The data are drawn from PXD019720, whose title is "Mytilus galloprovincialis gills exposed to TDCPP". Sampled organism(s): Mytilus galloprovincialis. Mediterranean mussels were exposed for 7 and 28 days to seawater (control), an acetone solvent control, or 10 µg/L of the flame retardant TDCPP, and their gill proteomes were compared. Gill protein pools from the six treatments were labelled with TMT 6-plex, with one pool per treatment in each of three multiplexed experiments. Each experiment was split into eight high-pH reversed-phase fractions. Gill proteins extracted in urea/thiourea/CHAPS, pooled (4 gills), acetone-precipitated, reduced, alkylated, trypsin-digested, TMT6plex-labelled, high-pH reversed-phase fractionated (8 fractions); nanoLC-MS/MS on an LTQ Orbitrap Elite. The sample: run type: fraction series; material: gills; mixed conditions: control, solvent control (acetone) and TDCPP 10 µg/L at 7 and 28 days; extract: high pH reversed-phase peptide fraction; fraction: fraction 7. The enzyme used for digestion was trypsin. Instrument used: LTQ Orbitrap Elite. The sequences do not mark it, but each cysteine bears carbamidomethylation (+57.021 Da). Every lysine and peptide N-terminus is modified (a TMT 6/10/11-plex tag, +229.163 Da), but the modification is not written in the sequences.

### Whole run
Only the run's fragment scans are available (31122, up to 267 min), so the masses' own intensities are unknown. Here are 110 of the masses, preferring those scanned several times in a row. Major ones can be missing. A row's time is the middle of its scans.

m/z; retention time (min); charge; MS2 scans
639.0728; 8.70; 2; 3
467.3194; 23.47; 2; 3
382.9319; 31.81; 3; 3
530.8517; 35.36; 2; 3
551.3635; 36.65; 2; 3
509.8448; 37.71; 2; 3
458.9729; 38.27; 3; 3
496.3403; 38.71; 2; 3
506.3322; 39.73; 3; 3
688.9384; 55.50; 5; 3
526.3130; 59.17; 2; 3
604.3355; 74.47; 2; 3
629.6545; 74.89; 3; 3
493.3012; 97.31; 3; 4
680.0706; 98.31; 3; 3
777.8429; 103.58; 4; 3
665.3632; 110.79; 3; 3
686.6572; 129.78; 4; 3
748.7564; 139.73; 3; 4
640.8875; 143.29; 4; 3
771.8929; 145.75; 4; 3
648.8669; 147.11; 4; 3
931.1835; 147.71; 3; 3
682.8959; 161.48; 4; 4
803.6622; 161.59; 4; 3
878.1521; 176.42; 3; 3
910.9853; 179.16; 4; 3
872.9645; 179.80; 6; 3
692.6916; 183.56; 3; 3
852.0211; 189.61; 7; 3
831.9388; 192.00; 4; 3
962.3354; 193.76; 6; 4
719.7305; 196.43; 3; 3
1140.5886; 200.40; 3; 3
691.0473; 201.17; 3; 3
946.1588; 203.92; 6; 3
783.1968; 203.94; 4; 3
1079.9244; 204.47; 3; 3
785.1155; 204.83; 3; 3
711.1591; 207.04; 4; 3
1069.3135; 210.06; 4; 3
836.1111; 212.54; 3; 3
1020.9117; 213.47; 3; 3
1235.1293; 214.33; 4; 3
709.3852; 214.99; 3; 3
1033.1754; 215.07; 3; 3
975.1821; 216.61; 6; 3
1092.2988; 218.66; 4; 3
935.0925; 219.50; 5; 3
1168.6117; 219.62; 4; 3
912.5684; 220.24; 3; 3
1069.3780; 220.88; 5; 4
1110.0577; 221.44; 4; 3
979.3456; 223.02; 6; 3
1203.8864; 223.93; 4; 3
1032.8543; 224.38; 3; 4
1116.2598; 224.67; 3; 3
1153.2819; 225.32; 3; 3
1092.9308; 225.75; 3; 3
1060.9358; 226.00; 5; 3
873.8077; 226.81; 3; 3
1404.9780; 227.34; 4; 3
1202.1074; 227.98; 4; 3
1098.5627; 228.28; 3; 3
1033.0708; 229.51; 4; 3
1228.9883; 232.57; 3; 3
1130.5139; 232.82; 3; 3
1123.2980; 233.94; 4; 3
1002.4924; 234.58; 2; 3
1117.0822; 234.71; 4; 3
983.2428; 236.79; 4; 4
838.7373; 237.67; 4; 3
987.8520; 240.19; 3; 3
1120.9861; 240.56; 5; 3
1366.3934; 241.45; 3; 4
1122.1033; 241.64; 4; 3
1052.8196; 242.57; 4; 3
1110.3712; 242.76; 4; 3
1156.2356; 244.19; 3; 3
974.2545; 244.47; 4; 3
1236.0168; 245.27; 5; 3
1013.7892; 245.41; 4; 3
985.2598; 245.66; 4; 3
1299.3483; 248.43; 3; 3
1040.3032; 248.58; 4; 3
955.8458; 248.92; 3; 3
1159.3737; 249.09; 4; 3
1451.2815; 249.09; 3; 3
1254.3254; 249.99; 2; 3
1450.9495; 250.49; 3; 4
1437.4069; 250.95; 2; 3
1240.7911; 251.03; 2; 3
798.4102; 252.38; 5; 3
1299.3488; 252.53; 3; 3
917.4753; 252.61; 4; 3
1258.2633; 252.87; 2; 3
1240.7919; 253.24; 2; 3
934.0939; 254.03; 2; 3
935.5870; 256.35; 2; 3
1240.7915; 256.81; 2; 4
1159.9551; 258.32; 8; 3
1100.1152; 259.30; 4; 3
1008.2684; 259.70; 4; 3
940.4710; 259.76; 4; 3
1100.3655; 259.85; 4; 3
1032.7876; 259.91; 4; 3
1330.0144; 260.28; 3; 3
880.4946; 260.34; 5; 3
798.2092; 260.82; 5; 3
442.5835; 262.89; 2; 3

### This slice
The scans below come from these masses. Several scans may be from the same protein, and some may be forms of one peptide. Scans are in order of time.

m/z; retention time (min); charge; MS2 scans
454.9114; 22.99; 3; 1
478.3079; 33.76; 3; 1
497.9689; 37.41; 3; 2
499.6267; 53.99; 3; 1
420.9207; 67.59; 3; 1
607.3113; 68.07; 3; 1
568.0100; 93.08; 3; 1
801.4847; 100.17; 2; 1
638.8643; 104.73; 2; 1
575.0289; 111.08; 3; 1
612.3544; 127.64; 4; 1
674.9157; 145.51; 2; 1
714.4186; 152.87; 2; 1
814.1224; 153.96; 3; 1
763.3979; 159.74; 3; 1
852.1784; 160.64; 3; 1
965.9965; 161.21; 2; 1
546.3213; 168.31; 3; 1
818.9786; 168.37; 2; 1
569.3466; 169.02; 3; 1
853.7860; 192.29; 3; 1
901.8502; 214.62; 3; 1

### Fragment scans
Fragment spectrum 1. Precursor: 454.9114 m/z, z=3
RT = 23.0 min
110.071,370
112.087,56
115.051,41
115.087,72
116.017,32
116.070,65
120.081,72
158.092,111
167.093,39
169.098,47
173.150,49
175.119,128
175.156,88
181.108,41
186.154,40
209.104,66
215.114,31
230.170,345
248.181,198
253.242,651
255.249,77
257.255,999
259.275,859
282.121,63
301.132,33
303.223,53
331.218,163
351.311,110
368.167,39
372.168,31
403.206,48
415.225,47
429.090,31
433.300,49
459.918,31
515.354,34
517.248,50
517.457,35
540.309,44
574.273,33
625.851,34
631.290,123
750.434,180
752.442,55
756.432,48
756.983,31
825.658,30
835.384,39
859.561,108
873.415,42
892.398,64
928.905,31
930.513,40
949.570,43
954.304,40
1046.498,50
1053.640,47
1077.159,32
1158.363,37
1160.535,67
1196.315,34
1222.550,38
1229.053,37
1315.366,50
Best candidate: no peptide assigned

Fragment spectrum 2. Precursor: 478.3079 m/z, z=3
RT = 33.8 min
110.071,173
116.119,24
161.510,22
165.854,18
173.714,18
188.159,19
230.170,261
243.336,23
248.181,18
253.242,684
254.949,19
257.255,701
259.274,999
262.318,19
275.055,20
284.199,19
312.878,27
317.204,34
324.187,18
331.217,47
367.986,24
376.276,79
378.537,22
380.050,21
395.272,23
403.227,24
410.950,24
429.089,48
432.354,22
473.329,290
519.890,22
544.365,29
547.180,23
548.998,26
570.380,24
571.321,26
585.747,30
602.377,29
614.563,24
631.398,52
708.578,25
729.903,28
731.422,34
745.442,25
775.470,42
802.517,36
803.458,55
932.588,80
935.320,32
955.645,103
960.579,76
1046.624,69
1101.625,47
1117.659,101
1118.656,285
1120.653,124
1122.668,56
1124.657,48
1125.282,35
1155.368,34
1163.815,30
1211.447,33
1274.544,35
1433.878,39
Best candidate: TKNSAPK
Confidence: 0.90
From: Integrin beta (MGAL_10B081460, A0A8B6DS00)
Fragment assignments: 230.170 -> cleaved tag, 331.217 -> b1, 376.276 -> y1, 473.329 -> y2, 544.365 -> y3, 631.398 -> y4, 745.442 -> y5, 802.517 -> b3, 932.588 -> a5, 960.579 -> b5

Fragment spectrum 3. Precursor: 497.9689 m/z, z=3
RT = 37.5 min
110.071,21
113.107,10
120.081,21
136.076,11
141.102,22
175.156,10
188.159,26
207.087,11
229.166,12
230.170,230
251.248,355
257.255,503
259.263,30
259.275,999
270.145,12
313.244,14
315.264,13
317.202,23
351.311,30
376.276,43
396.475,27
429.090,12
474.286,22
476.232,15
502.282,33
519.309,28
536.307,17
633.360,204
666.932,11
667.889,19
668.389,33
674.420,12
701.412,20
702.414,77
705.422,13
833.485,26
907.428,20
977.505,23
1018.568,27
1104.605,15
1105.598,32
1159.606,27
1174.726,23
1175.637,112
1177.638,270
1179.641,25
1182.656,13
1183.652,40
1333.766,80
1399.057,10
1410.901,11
Best candidate: SGQKPCK
Confidence: 0.90
From: TLDc domain-containing protein (MGAL_10B090142, A0A8B6D4H3)
Fragment assignments: 230.170 -> cleaved tag, 317.202 -> b1, 376.276 -> y1, 474.286 -> a3, 502.282 -> b3, 536.307 -> y2, 633.360 -> y3

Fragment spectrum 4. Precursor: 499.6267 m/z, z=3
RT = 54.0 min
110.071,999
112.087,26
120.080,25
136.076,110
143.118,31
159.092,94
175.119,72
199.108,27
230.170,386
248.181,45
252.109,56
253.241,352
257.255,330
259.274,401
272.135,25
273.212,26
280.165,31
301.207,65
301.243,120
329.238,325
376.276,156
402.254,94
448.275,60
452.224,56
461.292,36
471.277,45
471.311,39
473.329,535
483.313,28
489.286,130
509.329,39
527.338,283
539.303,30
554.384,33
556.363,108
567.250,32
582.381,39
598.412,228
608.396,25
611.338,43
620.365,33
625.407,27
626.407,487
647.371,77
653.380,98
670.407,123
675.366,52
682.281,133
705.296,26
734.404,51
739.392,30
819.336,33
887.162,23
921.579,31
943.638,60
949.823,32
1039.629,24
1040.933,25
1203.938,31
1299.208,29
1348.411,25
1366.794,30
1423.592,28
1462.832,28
Best candidate: VPTVHNM(+15.99)PK
Confidence: 0.99
From: CCHC-type domain-containing protein (MGAL_10B058923, A0A8B6CJR7)
Fragment assignments: 110.071 -> imm(H), 199.108 -> internal PT, 230.170 -> cleaved tag, 252.109 -> internal HN, 301.243 -> a1, 329.238 -> b1, 376.276 -> y1, 473.329 -> y2, 509.329 -> b3-H2O, 527.338 -> b3, 556.363 -> y3-CH4SO, 598.412 -> a4, 608.396 -> b4-H2O, 620.365 -> y3, 626.407 -> b4, 670.407 -> y4-CH4SO, 734.404 -> y4
Likely co-fragmented peptide: ATSWHDDYNR, 3+, precursor 498.57. Ions: 175.119 -> y1, 402.254 -> b2, 452.224 -> y3, 489.286 -> b3, 567.250 -> y4, 675.366 -> b4, 682.281 -> y5, 819.336 -> y6

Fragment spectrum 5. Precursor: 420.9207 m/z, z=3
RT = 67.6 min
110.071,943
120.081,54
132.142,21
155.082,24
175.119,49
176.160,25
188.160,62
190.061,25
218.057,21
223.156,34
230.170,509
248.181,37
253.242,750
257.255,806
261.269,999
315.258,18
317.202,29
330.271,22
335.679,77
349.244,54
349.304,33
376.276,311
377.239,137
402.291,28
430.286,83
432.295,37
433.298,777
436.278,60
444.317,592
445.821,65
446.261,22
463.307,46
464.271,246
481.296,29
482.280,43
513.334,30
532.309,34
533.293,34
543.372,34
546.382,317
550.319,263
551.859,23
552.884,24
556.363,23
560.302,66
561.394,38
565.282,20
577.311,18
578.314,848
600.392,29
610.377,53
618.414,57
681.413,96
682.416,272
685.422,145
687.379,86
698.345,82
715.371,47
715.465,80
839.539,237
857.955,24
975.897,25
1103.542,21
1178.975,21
Best candidate: FSNHLGK
Confidence: 0.99
From: CCHC-type domain-containing protein (MGAL_10B058923, A0A8B6CJR7)
Fragment assignments: 110.071 -> imm(H), 120.081 -> imm(F), 230.170 -> cleaved tag, 349.244 -> a1, 376.276 -> y1, 377.239 -> b1, 433.298 -> y2, 436.278 -> a2, 446.261 -> b2-H2O, 464.271 -> b2, 546.382 -> y3, 550.319 -> a3, 560.302 -> b3-H2O, 578.314 -> b3, 687.379 -> a4, 698.345 -> b4-NH3, 715.371 -> b4

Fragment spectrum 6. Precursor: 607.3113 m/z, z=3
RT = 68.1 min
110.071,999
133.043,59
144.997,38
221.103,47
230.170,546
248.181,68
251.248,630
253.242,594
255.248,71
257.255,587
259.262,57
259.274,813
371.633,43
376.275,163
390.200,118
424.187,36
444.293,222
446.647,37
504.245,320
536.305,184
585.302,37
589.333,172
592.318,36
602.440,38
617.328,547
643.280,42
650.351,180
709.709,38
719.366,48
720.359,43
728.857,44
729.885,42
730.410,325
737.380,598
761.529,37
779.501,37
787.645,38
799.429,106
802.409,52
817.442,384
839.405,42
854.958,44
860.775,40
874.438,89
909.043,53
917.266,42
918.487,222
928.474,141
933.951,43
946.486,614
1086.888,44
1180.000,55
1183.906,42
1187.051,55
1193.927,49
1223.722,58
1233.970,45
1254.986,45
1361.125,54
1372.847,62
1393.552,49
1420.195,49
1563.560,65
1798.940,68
Best candidate: CNLLSEHSNCK
Confidence: 0.99
From: Integrin beta (MGAL_10B081460, A0A8B6DS00)
Fragment assignments: 110.071 -> imm(H), 133.043 -> imm(C(cam)), 230.170 -> cleaved tag, 376.275 -> y1, 390.200 -> b1, 504.245 -> b2, 536.305 -> y2, 589.333 -> a3, 617.328 -> b3, 650.351 -> y3, 719.366 -> y4-H2O, 720.359 -> y4-NH3, 730.410 -> b4, 737.380 -> y4, 799.429 -> b5-H2O, 817.442 -> b5, 874.438 -> y5, 918.487 -> a6, 928.474 -> b6-H2O, 946.486 -> b6

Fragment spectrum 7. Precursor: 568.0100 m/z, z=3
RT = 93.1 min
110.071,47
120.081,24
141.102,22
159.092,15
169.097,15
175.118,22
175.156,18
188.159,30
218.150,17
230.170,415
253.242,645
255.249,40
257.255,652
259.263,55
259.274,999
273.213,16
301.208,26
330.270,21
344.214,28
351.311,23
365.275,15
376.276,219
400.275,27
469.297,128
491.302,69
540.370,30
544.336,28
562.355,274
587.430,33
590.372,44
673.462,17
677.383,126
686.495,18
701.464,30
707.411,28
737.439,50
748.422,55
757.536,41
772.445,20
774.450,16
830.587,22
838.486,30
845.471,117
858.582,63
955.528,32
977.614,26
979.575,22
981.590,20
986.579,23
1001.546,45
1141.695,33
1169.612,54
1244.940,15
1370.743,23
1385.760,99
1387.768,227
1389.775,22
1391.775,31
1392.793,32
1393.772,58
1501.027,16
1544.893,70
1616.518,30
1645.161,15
Best candidate: NKYTFVDK
Confidence: 0.90
From: TLDc domain-containing protein (MGAL_10B090142, A0A8B6D4H3)
Fragment assignments: 120.081 -> imm(F), 230.170 -> cleaved tag, 344.214 -> b1, 376.276 -> y1, 491.302 -> y2, 590.372 -> y3, 701.464 -> b2, 737.439 -> y4, 838.486 -> y5, 1001.546 -> y6

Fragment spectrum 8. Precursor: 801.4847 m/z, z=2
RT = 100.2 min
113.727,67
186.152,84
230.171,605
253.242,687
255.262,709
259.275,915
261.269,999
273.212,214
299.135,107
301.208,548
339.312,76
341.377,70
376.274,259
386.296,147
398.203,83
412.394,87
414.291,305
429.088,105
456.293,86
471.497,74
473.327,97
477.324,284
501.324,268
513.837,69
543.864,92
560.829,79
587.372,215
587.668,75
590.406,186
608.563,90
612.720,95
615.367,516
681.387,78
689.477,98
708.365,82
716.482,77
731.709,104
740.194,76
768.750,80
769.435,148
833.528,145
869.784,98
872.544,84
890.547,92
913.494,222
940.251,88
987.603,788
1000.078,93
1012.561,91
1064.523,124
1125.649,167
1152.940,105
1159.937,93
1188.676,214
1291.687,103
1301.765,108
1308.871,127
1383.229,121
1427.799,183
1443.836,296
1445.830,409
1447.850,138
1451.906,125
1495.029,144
Best candidate: AISNPGGSVITK
Confidence: 0.99
From: Transglutaminase-like domain-containing protein (MGAL_10B060669, A0A8B6EUR9)
Fragment assignments: 230.171 -> cleaved tag, 273.212 -> a1, 299.135 -> internal SNP, 301.208 -> b1, 376.274 -> y1, 386.296 -> a2, 398.203 -> internal PGGSV, 414.291 -> b2, 473.327 -> a3, 477.324 -> y2, 501.324 -> b3, 587.372 -> a4, 590.406 -> y3, 615.367 -> b4, 689.477 -> y4, 769.435 -> b6, 833.528 -> y6, 872.544 -> y7-H2O, 890.547 -> y7, 913.494 -> b8, 987.603 -> y8, 1012.561 -> b9, 1125.649 -> b10, 1188.676 -> y10, 1301.765 -> y11

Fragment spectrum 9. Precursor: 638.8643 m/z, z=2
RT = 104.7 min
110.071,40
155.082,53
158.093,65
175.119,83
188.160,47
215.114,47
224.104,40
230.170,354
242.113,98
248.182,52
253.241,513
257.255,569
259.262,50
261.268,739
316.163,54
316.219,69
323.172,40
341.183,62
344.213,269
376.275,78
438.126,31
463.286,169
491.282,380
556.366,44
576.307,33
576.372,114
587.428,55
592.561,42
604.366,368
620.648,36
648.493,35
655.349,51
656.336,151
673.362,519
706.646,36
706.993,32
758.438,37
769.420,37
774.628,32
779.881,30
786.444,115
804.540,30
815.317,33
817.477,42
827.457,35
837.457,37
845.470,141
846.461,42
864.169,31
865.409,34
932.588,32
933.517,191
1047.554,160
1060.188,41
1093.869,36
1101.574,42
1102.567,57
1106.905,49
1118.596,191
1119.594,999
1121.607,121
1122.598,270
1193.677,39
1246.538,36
Best candidate: NFIPGSVTGR
Confidence: 0.99
From: Integrin beta (MGAL_10B081460, A0A8B6DS00)
Fragment assignments: 158.093 -> y1-NH3, 175.119 -> y1, 215.114 -> y2-NH3, 224.104 -> internal PGS-H2O, 230.170 -> cleaved tag, 242.113 -> internal PGS, 316.163 -> y3-NH3, 316.219 -> a1, 341.183 -> internal PGSV, 344.213 -> b1, 463.286 -> a2, 491.282 -> b2, 576.307 -> y6, 576.372 -> a3, 604.366 -> b3, 655.349 -> y7-H2O, 656.336 -> y7-NH3, 673.362 -> y7, 758.438 -> b5, 769.420 -> y8-NH3, 786.444 -> y8, 817.477 -> a6, 827.457 -> b6-H2O, 845.470 -> b6, 933.517 -> y9

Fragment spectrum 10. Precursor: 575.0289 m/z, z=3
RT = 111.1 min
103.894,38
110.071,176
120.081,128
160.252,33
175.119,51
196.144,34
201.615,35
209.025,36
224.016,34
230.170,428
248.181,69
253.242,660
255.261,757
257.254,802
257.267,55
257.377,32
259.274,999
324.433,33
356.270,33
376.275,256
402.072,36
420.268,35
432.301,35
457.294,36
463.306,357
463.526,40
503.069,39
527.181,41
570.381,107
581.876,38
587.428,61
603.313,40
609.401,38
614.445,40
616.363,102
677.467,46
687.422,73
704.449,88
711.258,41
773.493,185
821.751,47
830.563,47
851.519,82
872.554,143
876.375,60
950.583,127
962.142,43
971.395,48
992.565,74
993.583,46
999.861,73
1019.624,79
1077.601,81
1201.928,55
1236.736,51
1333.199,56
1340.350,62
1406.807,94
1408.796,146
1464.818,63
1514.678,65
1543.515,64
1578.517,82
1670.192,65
Best candidate: KADVFQLSK
Confidence: 0.99
From: Transglutaminase-like domain-containing protein (MGAL_10B060669, A0A8B6EUR9)
Fragment assignments: 120.081 -> imm(F), 230.170 -> cleaved tag, 376.275 -> y1, 463.306 -> y2, 587.428 -> b1, 687.422 -> y4-NH3, 704.449 -> y4, 773.493 -> b3, 851.519 -> y5, 872.554 -> b4, 950.583 -> y6, 1019.624 -> b5

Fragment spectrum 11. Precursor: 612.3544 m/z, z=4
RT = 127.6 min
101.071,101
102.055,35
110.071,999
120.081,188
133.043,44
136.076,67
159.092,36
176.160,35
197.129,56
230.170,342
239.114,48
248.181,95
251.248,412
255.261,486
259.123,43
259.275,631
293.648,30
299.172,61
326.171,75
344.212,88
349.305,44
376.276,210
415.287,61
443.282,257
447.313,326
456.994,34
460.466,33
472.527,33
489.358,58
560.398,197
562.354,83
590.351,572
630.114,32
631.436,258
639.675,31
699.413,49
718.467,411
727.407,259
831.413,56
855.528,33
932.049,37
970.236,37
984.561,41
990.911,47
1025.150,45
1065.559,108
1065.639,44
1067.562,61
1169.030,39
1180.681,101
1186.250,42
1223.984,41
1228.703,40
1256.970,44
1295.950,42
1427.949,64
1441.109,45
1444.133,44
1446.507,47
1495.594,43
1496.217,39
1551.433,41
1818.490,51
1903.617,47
Best candidate: NVFHQLANLPVEHSAIAK
Confidence: 0.99
From: Protein HID1 (MGAL_10B078980, A0A8B6BQS7)
Fragment assignments: 101.071 -> imm(Q), 102.055 -> imm(E), 110.071 -> imm(H), 120.081 -> imm(F), 197.129 -> internal PV, 230.170 -> cleaved tag, 299.172 -> internal LAN, 326.171 -> internal PVE, 344.212 -> b1, 376.276 -> y1, 415.287 -> a2, 443.282 -> b2, 447.313 -> y2, 560.398 -> y3, 562.354 -> a3, 590.351 -> b3, 631.436 -> y4, 699.413 -> a4, 718.467 -> y5, 727.407 -> b4, 855.528 -> y6, 984.561 -> y7, 1180.681 -> y9

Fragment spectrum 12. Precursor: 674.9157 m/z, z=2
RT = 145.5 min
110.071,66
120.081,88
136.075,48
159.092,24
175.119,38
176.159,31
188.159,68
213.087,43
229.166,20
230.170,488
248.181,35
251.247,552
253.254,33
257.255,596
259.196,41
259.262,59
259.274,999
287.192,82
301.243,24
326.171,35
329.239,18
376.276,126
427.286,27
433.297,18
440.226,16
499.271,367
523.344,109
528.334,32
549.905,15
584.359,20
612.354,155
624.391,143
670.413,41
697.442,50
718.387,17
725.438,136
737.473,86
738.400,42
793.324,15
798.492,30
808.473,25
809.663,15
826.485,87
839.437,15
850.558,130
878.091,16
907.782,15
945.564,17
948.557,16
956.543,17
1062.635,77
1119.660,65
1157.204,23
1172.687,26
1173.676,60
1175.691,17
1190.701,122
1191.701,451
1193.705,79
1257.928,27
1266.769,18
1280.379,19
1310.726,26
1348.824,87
Best candidate: GPDLLTFK
Confidence: 0.99
From: TLDc domain-containing protein (MGAL_10B090142, A0A8B6D4H3)
Fragment assignments: 120.081 -> imm(F), 230.170 -> cleaved tag, 259.196 -> a1, 287.192 -> b1, 326.171 -> internal PDL, 376.276 -> y1, 499.271 -> b3, 523.344 -> y2, 584.359 -> a4, 612.354 -> b4, 624.391 -> y3, 697.442 -> a5, 725.438 -> b5, 737.473 -> y4, 798.492 -> a6, 808.473 -> b6-H2O, 826.485 -> b6, 850.558 -> y5, 948.557 -> y6-NH3, 1062.635 -> y7, 1348.824 -> prec

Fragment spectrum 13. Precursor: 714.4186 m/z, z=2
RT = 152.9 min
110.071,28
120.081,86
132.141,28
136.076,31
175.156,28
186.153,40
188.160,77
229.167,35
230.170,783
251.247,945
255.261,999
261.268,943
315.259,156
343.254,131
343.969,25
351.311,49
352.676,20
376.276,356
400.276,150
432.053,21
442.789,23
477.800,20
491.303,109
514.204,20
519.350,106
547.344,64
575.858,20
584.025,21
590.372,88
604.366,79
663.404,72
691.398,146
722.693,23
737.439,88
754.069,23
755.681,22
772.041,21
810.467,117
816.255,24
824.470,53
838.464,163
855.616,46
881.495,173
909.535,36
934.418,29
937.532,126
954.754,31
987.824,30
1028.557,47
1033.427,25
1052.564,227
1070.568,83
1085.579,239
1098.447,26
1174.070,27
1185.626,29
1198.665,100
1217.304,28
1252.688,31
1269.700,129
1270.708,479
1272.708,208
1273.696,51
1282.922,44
Best candidate: LGFGSFVDK
Confidence: 0.99
From: Integrin beta (MGAL_10B081460, A0A8B6DS00)
Fragment assignments: 120.081 -> imm(F), 230.170 -> cleaved tag, 315.259 -> a1, 343.254 -> b1, 376.276 -> y1, 400.276 -> b2, 491.303 -> y2, 519.350 -> a3, 547.344 -> b3, 590.372 -> y3, 604.366 -> b4, 663.404 -> a5, 691.398 -> b5, 737.439 -> y4, 810.467 -> a6, 824.470 -> y5, 838.464 -> b6, 881.495 -> y6, 909.535 -> a7, 937.532 -> b7, 1028.557 -> y7, 1052.564 -> b8, 1085.579 -> y8

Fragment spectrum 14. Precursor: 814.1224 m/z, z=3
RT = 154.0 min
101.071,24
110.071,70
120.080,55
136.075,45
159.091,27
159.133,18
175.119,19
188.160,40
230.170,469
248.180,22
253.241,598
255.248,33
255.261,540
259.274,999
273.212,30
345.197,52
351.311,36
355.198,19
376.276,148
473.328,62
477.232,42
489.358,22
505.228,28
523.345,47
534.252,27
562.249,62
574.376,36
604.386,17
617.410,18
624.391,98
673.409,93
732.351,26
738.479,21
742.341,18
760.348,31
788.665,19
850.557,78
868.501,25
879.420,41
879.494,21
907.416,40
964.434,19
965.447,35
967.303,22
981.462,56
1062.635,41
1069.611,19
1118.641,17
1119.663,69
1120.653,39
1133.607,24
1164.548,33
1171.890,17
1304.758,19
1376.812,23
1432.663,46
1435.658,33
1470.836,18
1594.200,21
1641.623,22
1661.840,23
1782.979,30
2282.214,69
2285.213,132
Relative to scan 12, this peptide measures about 1091.53 Da heavier. Recurring here: scan 12's y1, y2, y3, y5 and y7.
Best candidate: DCGPTFGKGPDLLTFK
Confidence: 0.99
From: TLDc domain-containing protein (MGAL_10B090142, A0A8B6D4H3)
Fragment assignments: 120.080 -> imm(F), 230.170 -> cleaved tag, 345.197 -> b1, 376.276 -> y1, 477.232 -> a2, 505.228 -> b2, 523.345 -> y2, 534.252 -> a3, 562.249 -> b3, 624.391 -> y3, 732.351 -> a5, 742.341 -> b5-H2O, 760.348 -> b5, 850.557 -> y5, 879.420 -> a6, 907.416 -> b6, 964.434 -> b7, 1062.635 -> y7, 1119.663 -> y8

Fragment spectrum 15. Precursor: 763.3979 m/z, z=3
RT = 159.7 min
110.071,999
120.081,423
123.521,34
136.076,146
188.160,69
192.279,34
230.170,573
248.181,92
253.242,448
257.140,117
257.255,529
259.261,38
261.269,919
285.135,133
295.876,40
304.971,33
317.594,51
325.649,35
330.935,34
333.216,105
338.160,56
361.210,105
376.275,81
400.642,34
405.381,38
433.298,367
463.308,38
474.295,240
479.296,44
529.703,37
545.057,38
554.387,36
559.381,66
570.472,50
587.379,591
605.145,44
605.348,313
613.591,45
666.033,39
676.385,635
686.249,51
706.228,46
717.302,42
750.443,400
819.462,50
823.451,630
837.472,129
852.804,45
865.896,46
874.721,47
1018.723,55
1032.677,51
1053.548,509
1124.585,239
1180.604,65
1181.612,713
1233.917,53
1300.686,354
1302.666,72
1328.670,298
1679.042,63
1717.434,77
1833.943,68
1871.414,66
Best candidate: MLLYSTDAGFHFAGDGK
Confidence: 0.99
From: Integrin beta (MGAL_10B081460, A0A8B6DS00)
Fragment assignments: 110.071 -> imm(H), 120.081 -> imm(F), 136.076 -> imm(Y), 230.170 -> cleaved tag, 257.140 -> internal FH-CO, 285.135 -> internal FH, 333.216 -> a1, 361.210 -> b1, 376.275 -> y1, 433.298 -> y2, 474.295 -> b2, 559.381 -> a3, 587.379 -> b3, 605.348 -> y4, 676.385 -> y5, 750.443 -> b4, 819.462 -> b5-H2O, 823.451 -> y6, 837.472 -> b5, 1053.548 -> b7, 1124.585 -> b8, 1181.612 -> b9, 1300.686 -> a10, 1328.670 -> b10

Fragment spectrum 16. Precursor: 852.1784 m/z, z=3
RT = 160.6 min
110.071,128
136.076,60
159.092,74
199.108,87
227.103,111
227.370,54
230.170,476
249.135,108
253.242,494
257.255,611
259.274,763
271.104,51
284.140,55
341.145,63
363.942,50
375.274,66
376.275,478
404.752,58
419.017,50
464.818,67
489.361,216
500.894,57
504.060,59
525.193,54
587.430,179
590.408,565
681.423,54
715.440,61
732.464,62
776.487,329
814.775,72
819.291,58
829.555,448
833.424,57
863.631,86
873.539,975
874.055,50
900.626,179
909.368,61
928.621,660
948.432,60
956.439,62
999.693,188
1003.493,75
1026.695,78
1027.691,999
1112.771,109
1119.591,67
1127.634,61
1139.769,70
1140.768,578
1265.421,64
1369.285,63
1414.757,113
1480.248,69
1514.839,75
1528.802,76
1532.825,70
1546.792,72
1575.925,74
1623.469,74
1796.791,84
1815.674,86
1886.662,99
Best candidate: KLEVVLPENSNPWTIK
Confidence: 0.99
From: Ubiquitin-related modifier 1 homolog (MGAL_10B013838, A0A8B6HS28)
Fragment assignments: 159.092 -> imm(W), 199.108 -> internal PE-CO, 227.103 -> internal PE, 230.170 -> cleaved tag, 284.140 -> internal PW, 341.145 -> internal PEN, 376.275 -> y1, 464.818 -> b4^2+, 489.361 -> y2, 587.430 -> b1, 590.408 -> y3, 776.487 -> y4, 829.555 -> b3, 873.539 -> y5, 900.626 -> a4, 928.621 -> b4, 999.693 -> a5, 1027.691 -> b5, 1140.768 -> b6, 1414.757 -> y10

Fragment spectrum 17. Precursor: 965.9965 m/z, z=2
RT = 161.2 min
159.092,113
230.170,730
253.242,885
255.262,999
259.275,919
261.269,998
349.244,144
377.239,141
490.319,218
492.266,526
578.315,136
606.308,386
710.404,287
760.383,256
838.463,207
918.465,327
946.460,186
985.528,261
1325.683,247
Best candidate: FDNPGWFQGYGGK
Confidence: 0.99
From: CCHC-type domain-containing protein (MGAL_10B058923, A0A8B6CJR7)
Fragment assignments: 159.092 -> imm(W), 230.170 -> cleaved tag, 349.244 -> a1, 377.239 -> b1, 490.319 -> y3, 492.266 -> b2, 578.315 -> a3, 606.308 -> b3, 710.404 -> y5, 760.383 -> b5, 838.463 -> y6, 918.465 -> a6, 946.460 -> b6, 985.528 -> y7, 1325.683 -> y10

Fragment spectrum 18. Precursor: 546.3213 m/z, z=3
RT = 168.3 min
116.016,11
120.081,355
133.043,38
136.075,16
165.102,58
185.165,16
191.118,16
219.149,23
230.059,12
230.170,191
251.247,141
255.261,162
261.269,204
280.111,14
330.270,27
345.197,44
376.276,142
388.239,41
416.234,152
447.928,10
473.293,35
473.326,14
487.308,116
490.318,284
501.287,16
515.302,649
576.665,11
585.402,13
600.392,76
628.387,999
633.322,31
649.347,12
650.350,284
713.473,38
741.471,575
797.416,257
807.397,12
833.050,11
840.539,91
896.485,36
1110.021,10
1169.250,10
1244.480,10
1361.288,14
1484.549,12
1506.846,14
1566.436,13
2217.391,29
Best candidate: DAVLLVFCNK
Confidence: 0.99
From: ADP-ribosylation factor (MGAL_10B071477, A0A8B6D2T4)
Fragment assignments: 120.081 -> imm(F), 133.043 -> imm(C(cam)), 230.170 -> cleaved tag, 345.197 -> b1, 376.276 -> y1, 388.239 -> a2, 416.234 -> b2, 473.293 -> y2-NH3, 487.308 -> a3, 490.318 -> y2, 515.302 -> b3, 600.392 -> a4, 628.387 -> b4, 633.322 -> y3-NH3, 650.350 -> y3, 713.473 -> a5, 741.471 -> b5, 797.416 -> y4, 840.539 -> b6, 896.485 -> y5

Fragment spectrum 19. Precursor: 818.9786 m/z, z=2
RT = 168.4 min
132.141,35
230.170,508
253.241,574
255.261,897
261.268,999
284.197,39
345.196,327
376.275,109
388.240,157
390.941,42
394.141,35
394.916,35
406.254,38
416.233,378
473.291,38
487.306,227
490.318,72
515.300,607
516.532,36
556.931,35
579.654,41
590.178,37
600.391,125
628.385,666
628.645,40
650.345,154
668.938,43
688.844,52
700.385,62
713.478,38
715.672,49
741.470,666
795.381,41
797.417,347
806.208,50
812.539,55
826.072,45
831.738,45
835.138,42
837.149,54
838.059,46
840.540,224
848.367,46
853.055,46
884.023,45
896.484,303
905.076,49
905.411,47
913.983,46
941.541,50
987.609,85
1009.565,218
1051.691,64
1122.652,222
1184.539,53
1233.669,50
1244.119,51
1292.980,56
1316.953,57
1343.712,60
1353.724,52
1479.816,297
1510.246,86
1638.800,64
The same neutral mass as scan 18, at another charge and at about the same time. Shared peaks include that scan's b4, b5, b6, y1, y2, y3, y4 and y5.
Best candidate: DAVLLVFCNK
Confidence: 0.99
From: ADP-ribosylation factor (MGAL_10B071477, A0A8B6D2T4)
Fragment assignments: 230.170 -> cleaved tag, 284.197 -> internal AVL, 345.196 -> b1, 376.275 -> y1, 388.240 -> a2, 416.233 -> b2, 473.291 -> y2-NH3, 487.306 -> a3, 490.318 -> y2, 515.300 -> b3, 600.391 -> a4, 628.385 -> b4, 650.345 -> y3, 713.478 -> a5, 741.470 -> b5, 797.417 -> y4, 812.539 -> a6, 840.540 -> b6, 896.484 -> y5, 987.609 -> b7, 1009.565 -> y6, 1122.652 -> y7

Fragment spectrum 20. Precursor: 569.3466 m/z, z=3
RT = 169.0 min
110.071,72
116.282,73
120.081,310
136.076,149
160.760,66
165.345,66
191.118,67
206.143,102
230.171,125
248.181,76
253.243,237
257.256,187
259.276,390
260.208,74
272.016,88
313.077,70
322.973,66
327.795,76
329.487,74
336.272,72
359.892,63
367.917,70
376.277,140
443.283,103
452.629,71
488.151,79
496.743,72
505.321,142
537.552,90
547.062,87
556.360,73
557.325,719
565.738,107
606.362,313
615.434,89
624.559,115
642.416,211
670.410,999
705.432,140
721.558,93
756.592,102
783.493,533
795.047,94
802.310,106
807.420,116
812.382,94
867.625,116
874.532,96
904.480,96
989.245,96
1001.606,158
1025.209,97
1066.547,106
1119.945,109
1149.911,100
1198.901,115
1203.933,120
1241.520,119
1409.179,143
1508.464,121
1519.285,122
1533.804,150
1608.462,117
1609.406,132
Best candidate: NVNLIFAVTEK
Confidence: 0.99
From: Integrin beta (MGAL_10B081460, A0A8B6DS00)
Fragment assignments: 120.081 -> imm(F), 230.171 -> cleaved tag, 376.277 -> y1, 443.283 -> b2, 505.321 -> y2, 557.325 -> b3, 606.362 -> y3, 642.416 -> a4, 670.410 -> b4, 705.432 -> y4, 783.493 -> b5, 1001.606 -> b7

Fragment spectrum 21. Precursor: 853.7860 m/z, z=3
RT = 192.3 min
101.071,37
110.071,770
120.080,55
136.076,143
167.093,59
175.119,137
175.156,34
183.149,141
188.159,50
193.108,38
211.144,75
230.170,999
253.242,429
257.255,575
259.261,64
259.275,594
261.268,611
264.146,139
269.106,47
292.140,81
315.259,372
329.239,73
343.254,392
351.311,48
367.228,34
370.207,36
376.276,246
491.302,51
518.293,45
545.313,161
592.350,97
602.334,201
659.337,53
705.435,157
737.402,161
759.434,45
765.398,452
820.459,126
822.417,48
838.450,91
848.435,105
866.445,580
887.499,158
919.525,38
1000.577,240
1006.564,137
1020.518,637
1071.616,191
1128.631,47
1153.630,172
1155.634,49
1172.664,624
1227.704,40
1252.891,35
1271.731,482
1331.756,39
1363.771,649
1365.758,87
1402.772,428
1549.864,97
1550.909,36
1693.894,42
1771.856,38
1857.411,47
Best candidate: VTDGYTPGHMVTAIQQILTER
Confidence: 0.99
From: ATPase AAA-type core domain-containing protein (MGAL_10B040642, A0A8B6F3V5)
Fragment assignments: 101.071 -> imm(Q), 110.071 -> imm(H), 136.076 -> imm(Y), 175.119 -> y1, 230.170 -> cleaved tag, 269.106 -> internal HM, 292.140 -> internal PGH, 329.239 -> b1, 370.207 -> internal IQQ, 518.293 -> y4, 545.313 -> b3, 602.334 -> b4, 737.402 -> a5, 759.434 -> y6, 765.398 -> b5, 838.450 -> y15-H2O^2+, 848.435 -> b6-H2O, 866.445 -> b6, 887.499 -> y7, 1000.577 -> y8, 1020.518 -> b8, 1071.616 -> y9, 1155.634 -> y10-NH3, 1172.664 -> y10, 1271.731 -> y11, 1402.772 -> y12, 1693.894 -> y15
Likely co-fragmented peptide: IPIFSVDLTDK, 2+, precursor 853.51. Ions: 376.276 -> y1, 491.302 -> y2, 592.350 -> y3, 705.435 -> y4, 820.459 -> y5, 919.525 -> y6, 1006.564 -> y7, 1153.630 -> y8, 1363.771 -> y10

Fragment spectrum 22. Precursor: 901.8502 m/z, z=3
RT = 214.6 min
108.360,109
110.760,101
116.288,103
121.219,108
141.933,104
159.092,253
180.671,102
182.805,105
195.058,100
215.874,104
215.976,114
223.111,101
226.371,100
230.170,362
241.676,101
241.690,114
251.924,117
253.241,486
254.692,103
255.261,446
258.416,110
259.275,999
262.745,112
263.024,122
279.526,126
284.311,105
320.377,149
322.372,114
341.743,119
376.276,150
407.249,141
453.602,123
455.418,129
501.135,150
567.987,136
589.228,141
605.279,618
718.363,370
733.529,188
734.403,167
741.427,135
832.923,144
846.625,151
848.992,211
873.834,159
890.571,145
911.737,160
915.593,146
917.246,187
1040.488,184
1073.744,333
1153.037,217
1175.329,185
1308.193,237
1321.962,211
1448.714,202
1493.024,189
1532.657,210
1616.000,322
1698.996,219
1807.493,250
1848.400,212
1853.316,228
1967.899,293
Best candidate: EMDLPSWNSDLLNLLKK
Confidence: 0.90
From: TLDc domain-containing protein (MGAL_10B090142, A0A8B6D4H3)
Fragment assignments: 159.092 -> imm(W), 230.170 -> cleaved tag, 376.276 -> y1, 605.279 -> b3, 718.363 -> b4, 733.529 -> y2, 846.625 -> y3, 1073.744 -> y5, 1616.000 -> y10

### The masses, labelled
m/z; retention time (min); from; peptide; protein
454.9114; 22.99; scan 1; no label; -
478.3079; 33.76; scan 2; TKNSAPK; Integrin beta (A0A8B6DS00)
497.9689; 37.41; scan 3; SGQKPCK; TLDc domain-containing protein (A0A8B6D4H3)
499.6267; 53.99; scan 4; VPTVHNM(+15.99)PK; CCHC-type domain-containing protein (A0A8B6CJR7)
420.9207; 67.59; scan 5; FSNHLGK; CCHC-type domain-containing protein (A0A8B6CJR7)
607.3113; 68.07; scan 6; CNLLSEHSNCK; Integrin beta (A0A8B6DS00)
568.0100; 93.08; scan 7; NKYTFVDK; TLDc domain-containing protein (A0A8B6D4H3)
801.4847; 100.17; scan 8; AISNPGGSVITK; Transglutaminase-like domain-containing protein (A0A8B6EUR9)
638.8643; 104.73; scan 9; NFIPGSVTGR; Integrin beta (A0A8B6DS00)
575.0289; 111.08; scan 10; KADVFQLSK; Transglutaminase-like domain-containing protein (A0A8B6EUR9)
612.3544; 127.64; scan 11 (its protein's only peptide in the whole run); NVFHQLANLPVEHSAIAK; Protein HID1 (A0A8B6BQS7) (rests on one peptide)
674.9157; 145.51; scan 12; GPDLLTFK; TLDc domain-containing protein (A0A8B6D4H3)
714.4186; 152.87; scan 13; LGFGSFVDK; Integrin beta (A0A8B6DS00)
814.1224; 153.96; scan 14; DCGPTFGKGPDLLTFK; TLDc domain-containing protein (A0A8B6D4H3)
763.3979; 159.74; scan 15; MLLYSTDAGFHFAGDGK; Integrin beta (A0A8B6DS00)
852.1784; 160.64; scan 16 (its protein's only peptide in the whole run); KLEVVLPENSNPWTIK; Ubiquitin-related modifier 1 homolog (A0A8B6HS28) (rests on one peptide)
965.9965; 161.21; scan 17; FDNPGWFQGYGGK; CCHC-type domain-containing protein (A0A8B6CJR7)
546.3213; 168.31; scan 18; DAVLLVFCNK; ADP-ribosylation factor (A0A8B6D2T4)
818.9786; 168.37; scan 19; DAVLLVFCNK; ADP-ribosylation factor (A0A8B6D2T4)
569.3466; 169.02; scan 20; NVNLIFAVTEK; Integrin beta (A0A8B6DS00)
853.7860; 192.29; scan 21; VTDGYTPGHMVTAIQQILTER; ATPase AAA-type core domain-containing protein (A0A8B6F3V5)
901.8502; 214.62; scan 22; EMDLPSWNSDLLNLLKK; TLDc domain-containing protein (A0A8B6D4H3)

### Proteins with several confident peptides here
- Scans 2, 6, 9, 13, 15 and 20: 6 peptides of Integrin beta (MGAL_10B081460, A0A8B6DS00). These scans cover residues 66-76, 90-96, 175-183, 272-288, 329-339 and 349-358 of its 503 residues.
- Scans 3, 7, 12, 14 and 22: 5 peptides of TLDc domain-containing protein (MGAL_10B090142, A0A8B6D4H3). These scans cover residues 94-100, 115-130, 191-207 and 315-322 of its 484 residues.
- Scans 4, 5 and 17: 3 peptides of CCHC-type domain-containing protein (MGAL_10B058923, A0A8B6CJR7). These scans cover residues 493-505, 522-530 and 539-545 of its 563 residues.
- Scans 8 and 10: 2 peptides of Transglutaminase-like domain-containing protein (MGAL_10B060669, A0A8B6EUR9). These scans cover residues 63-71 and 553-564 of its 1035 residues.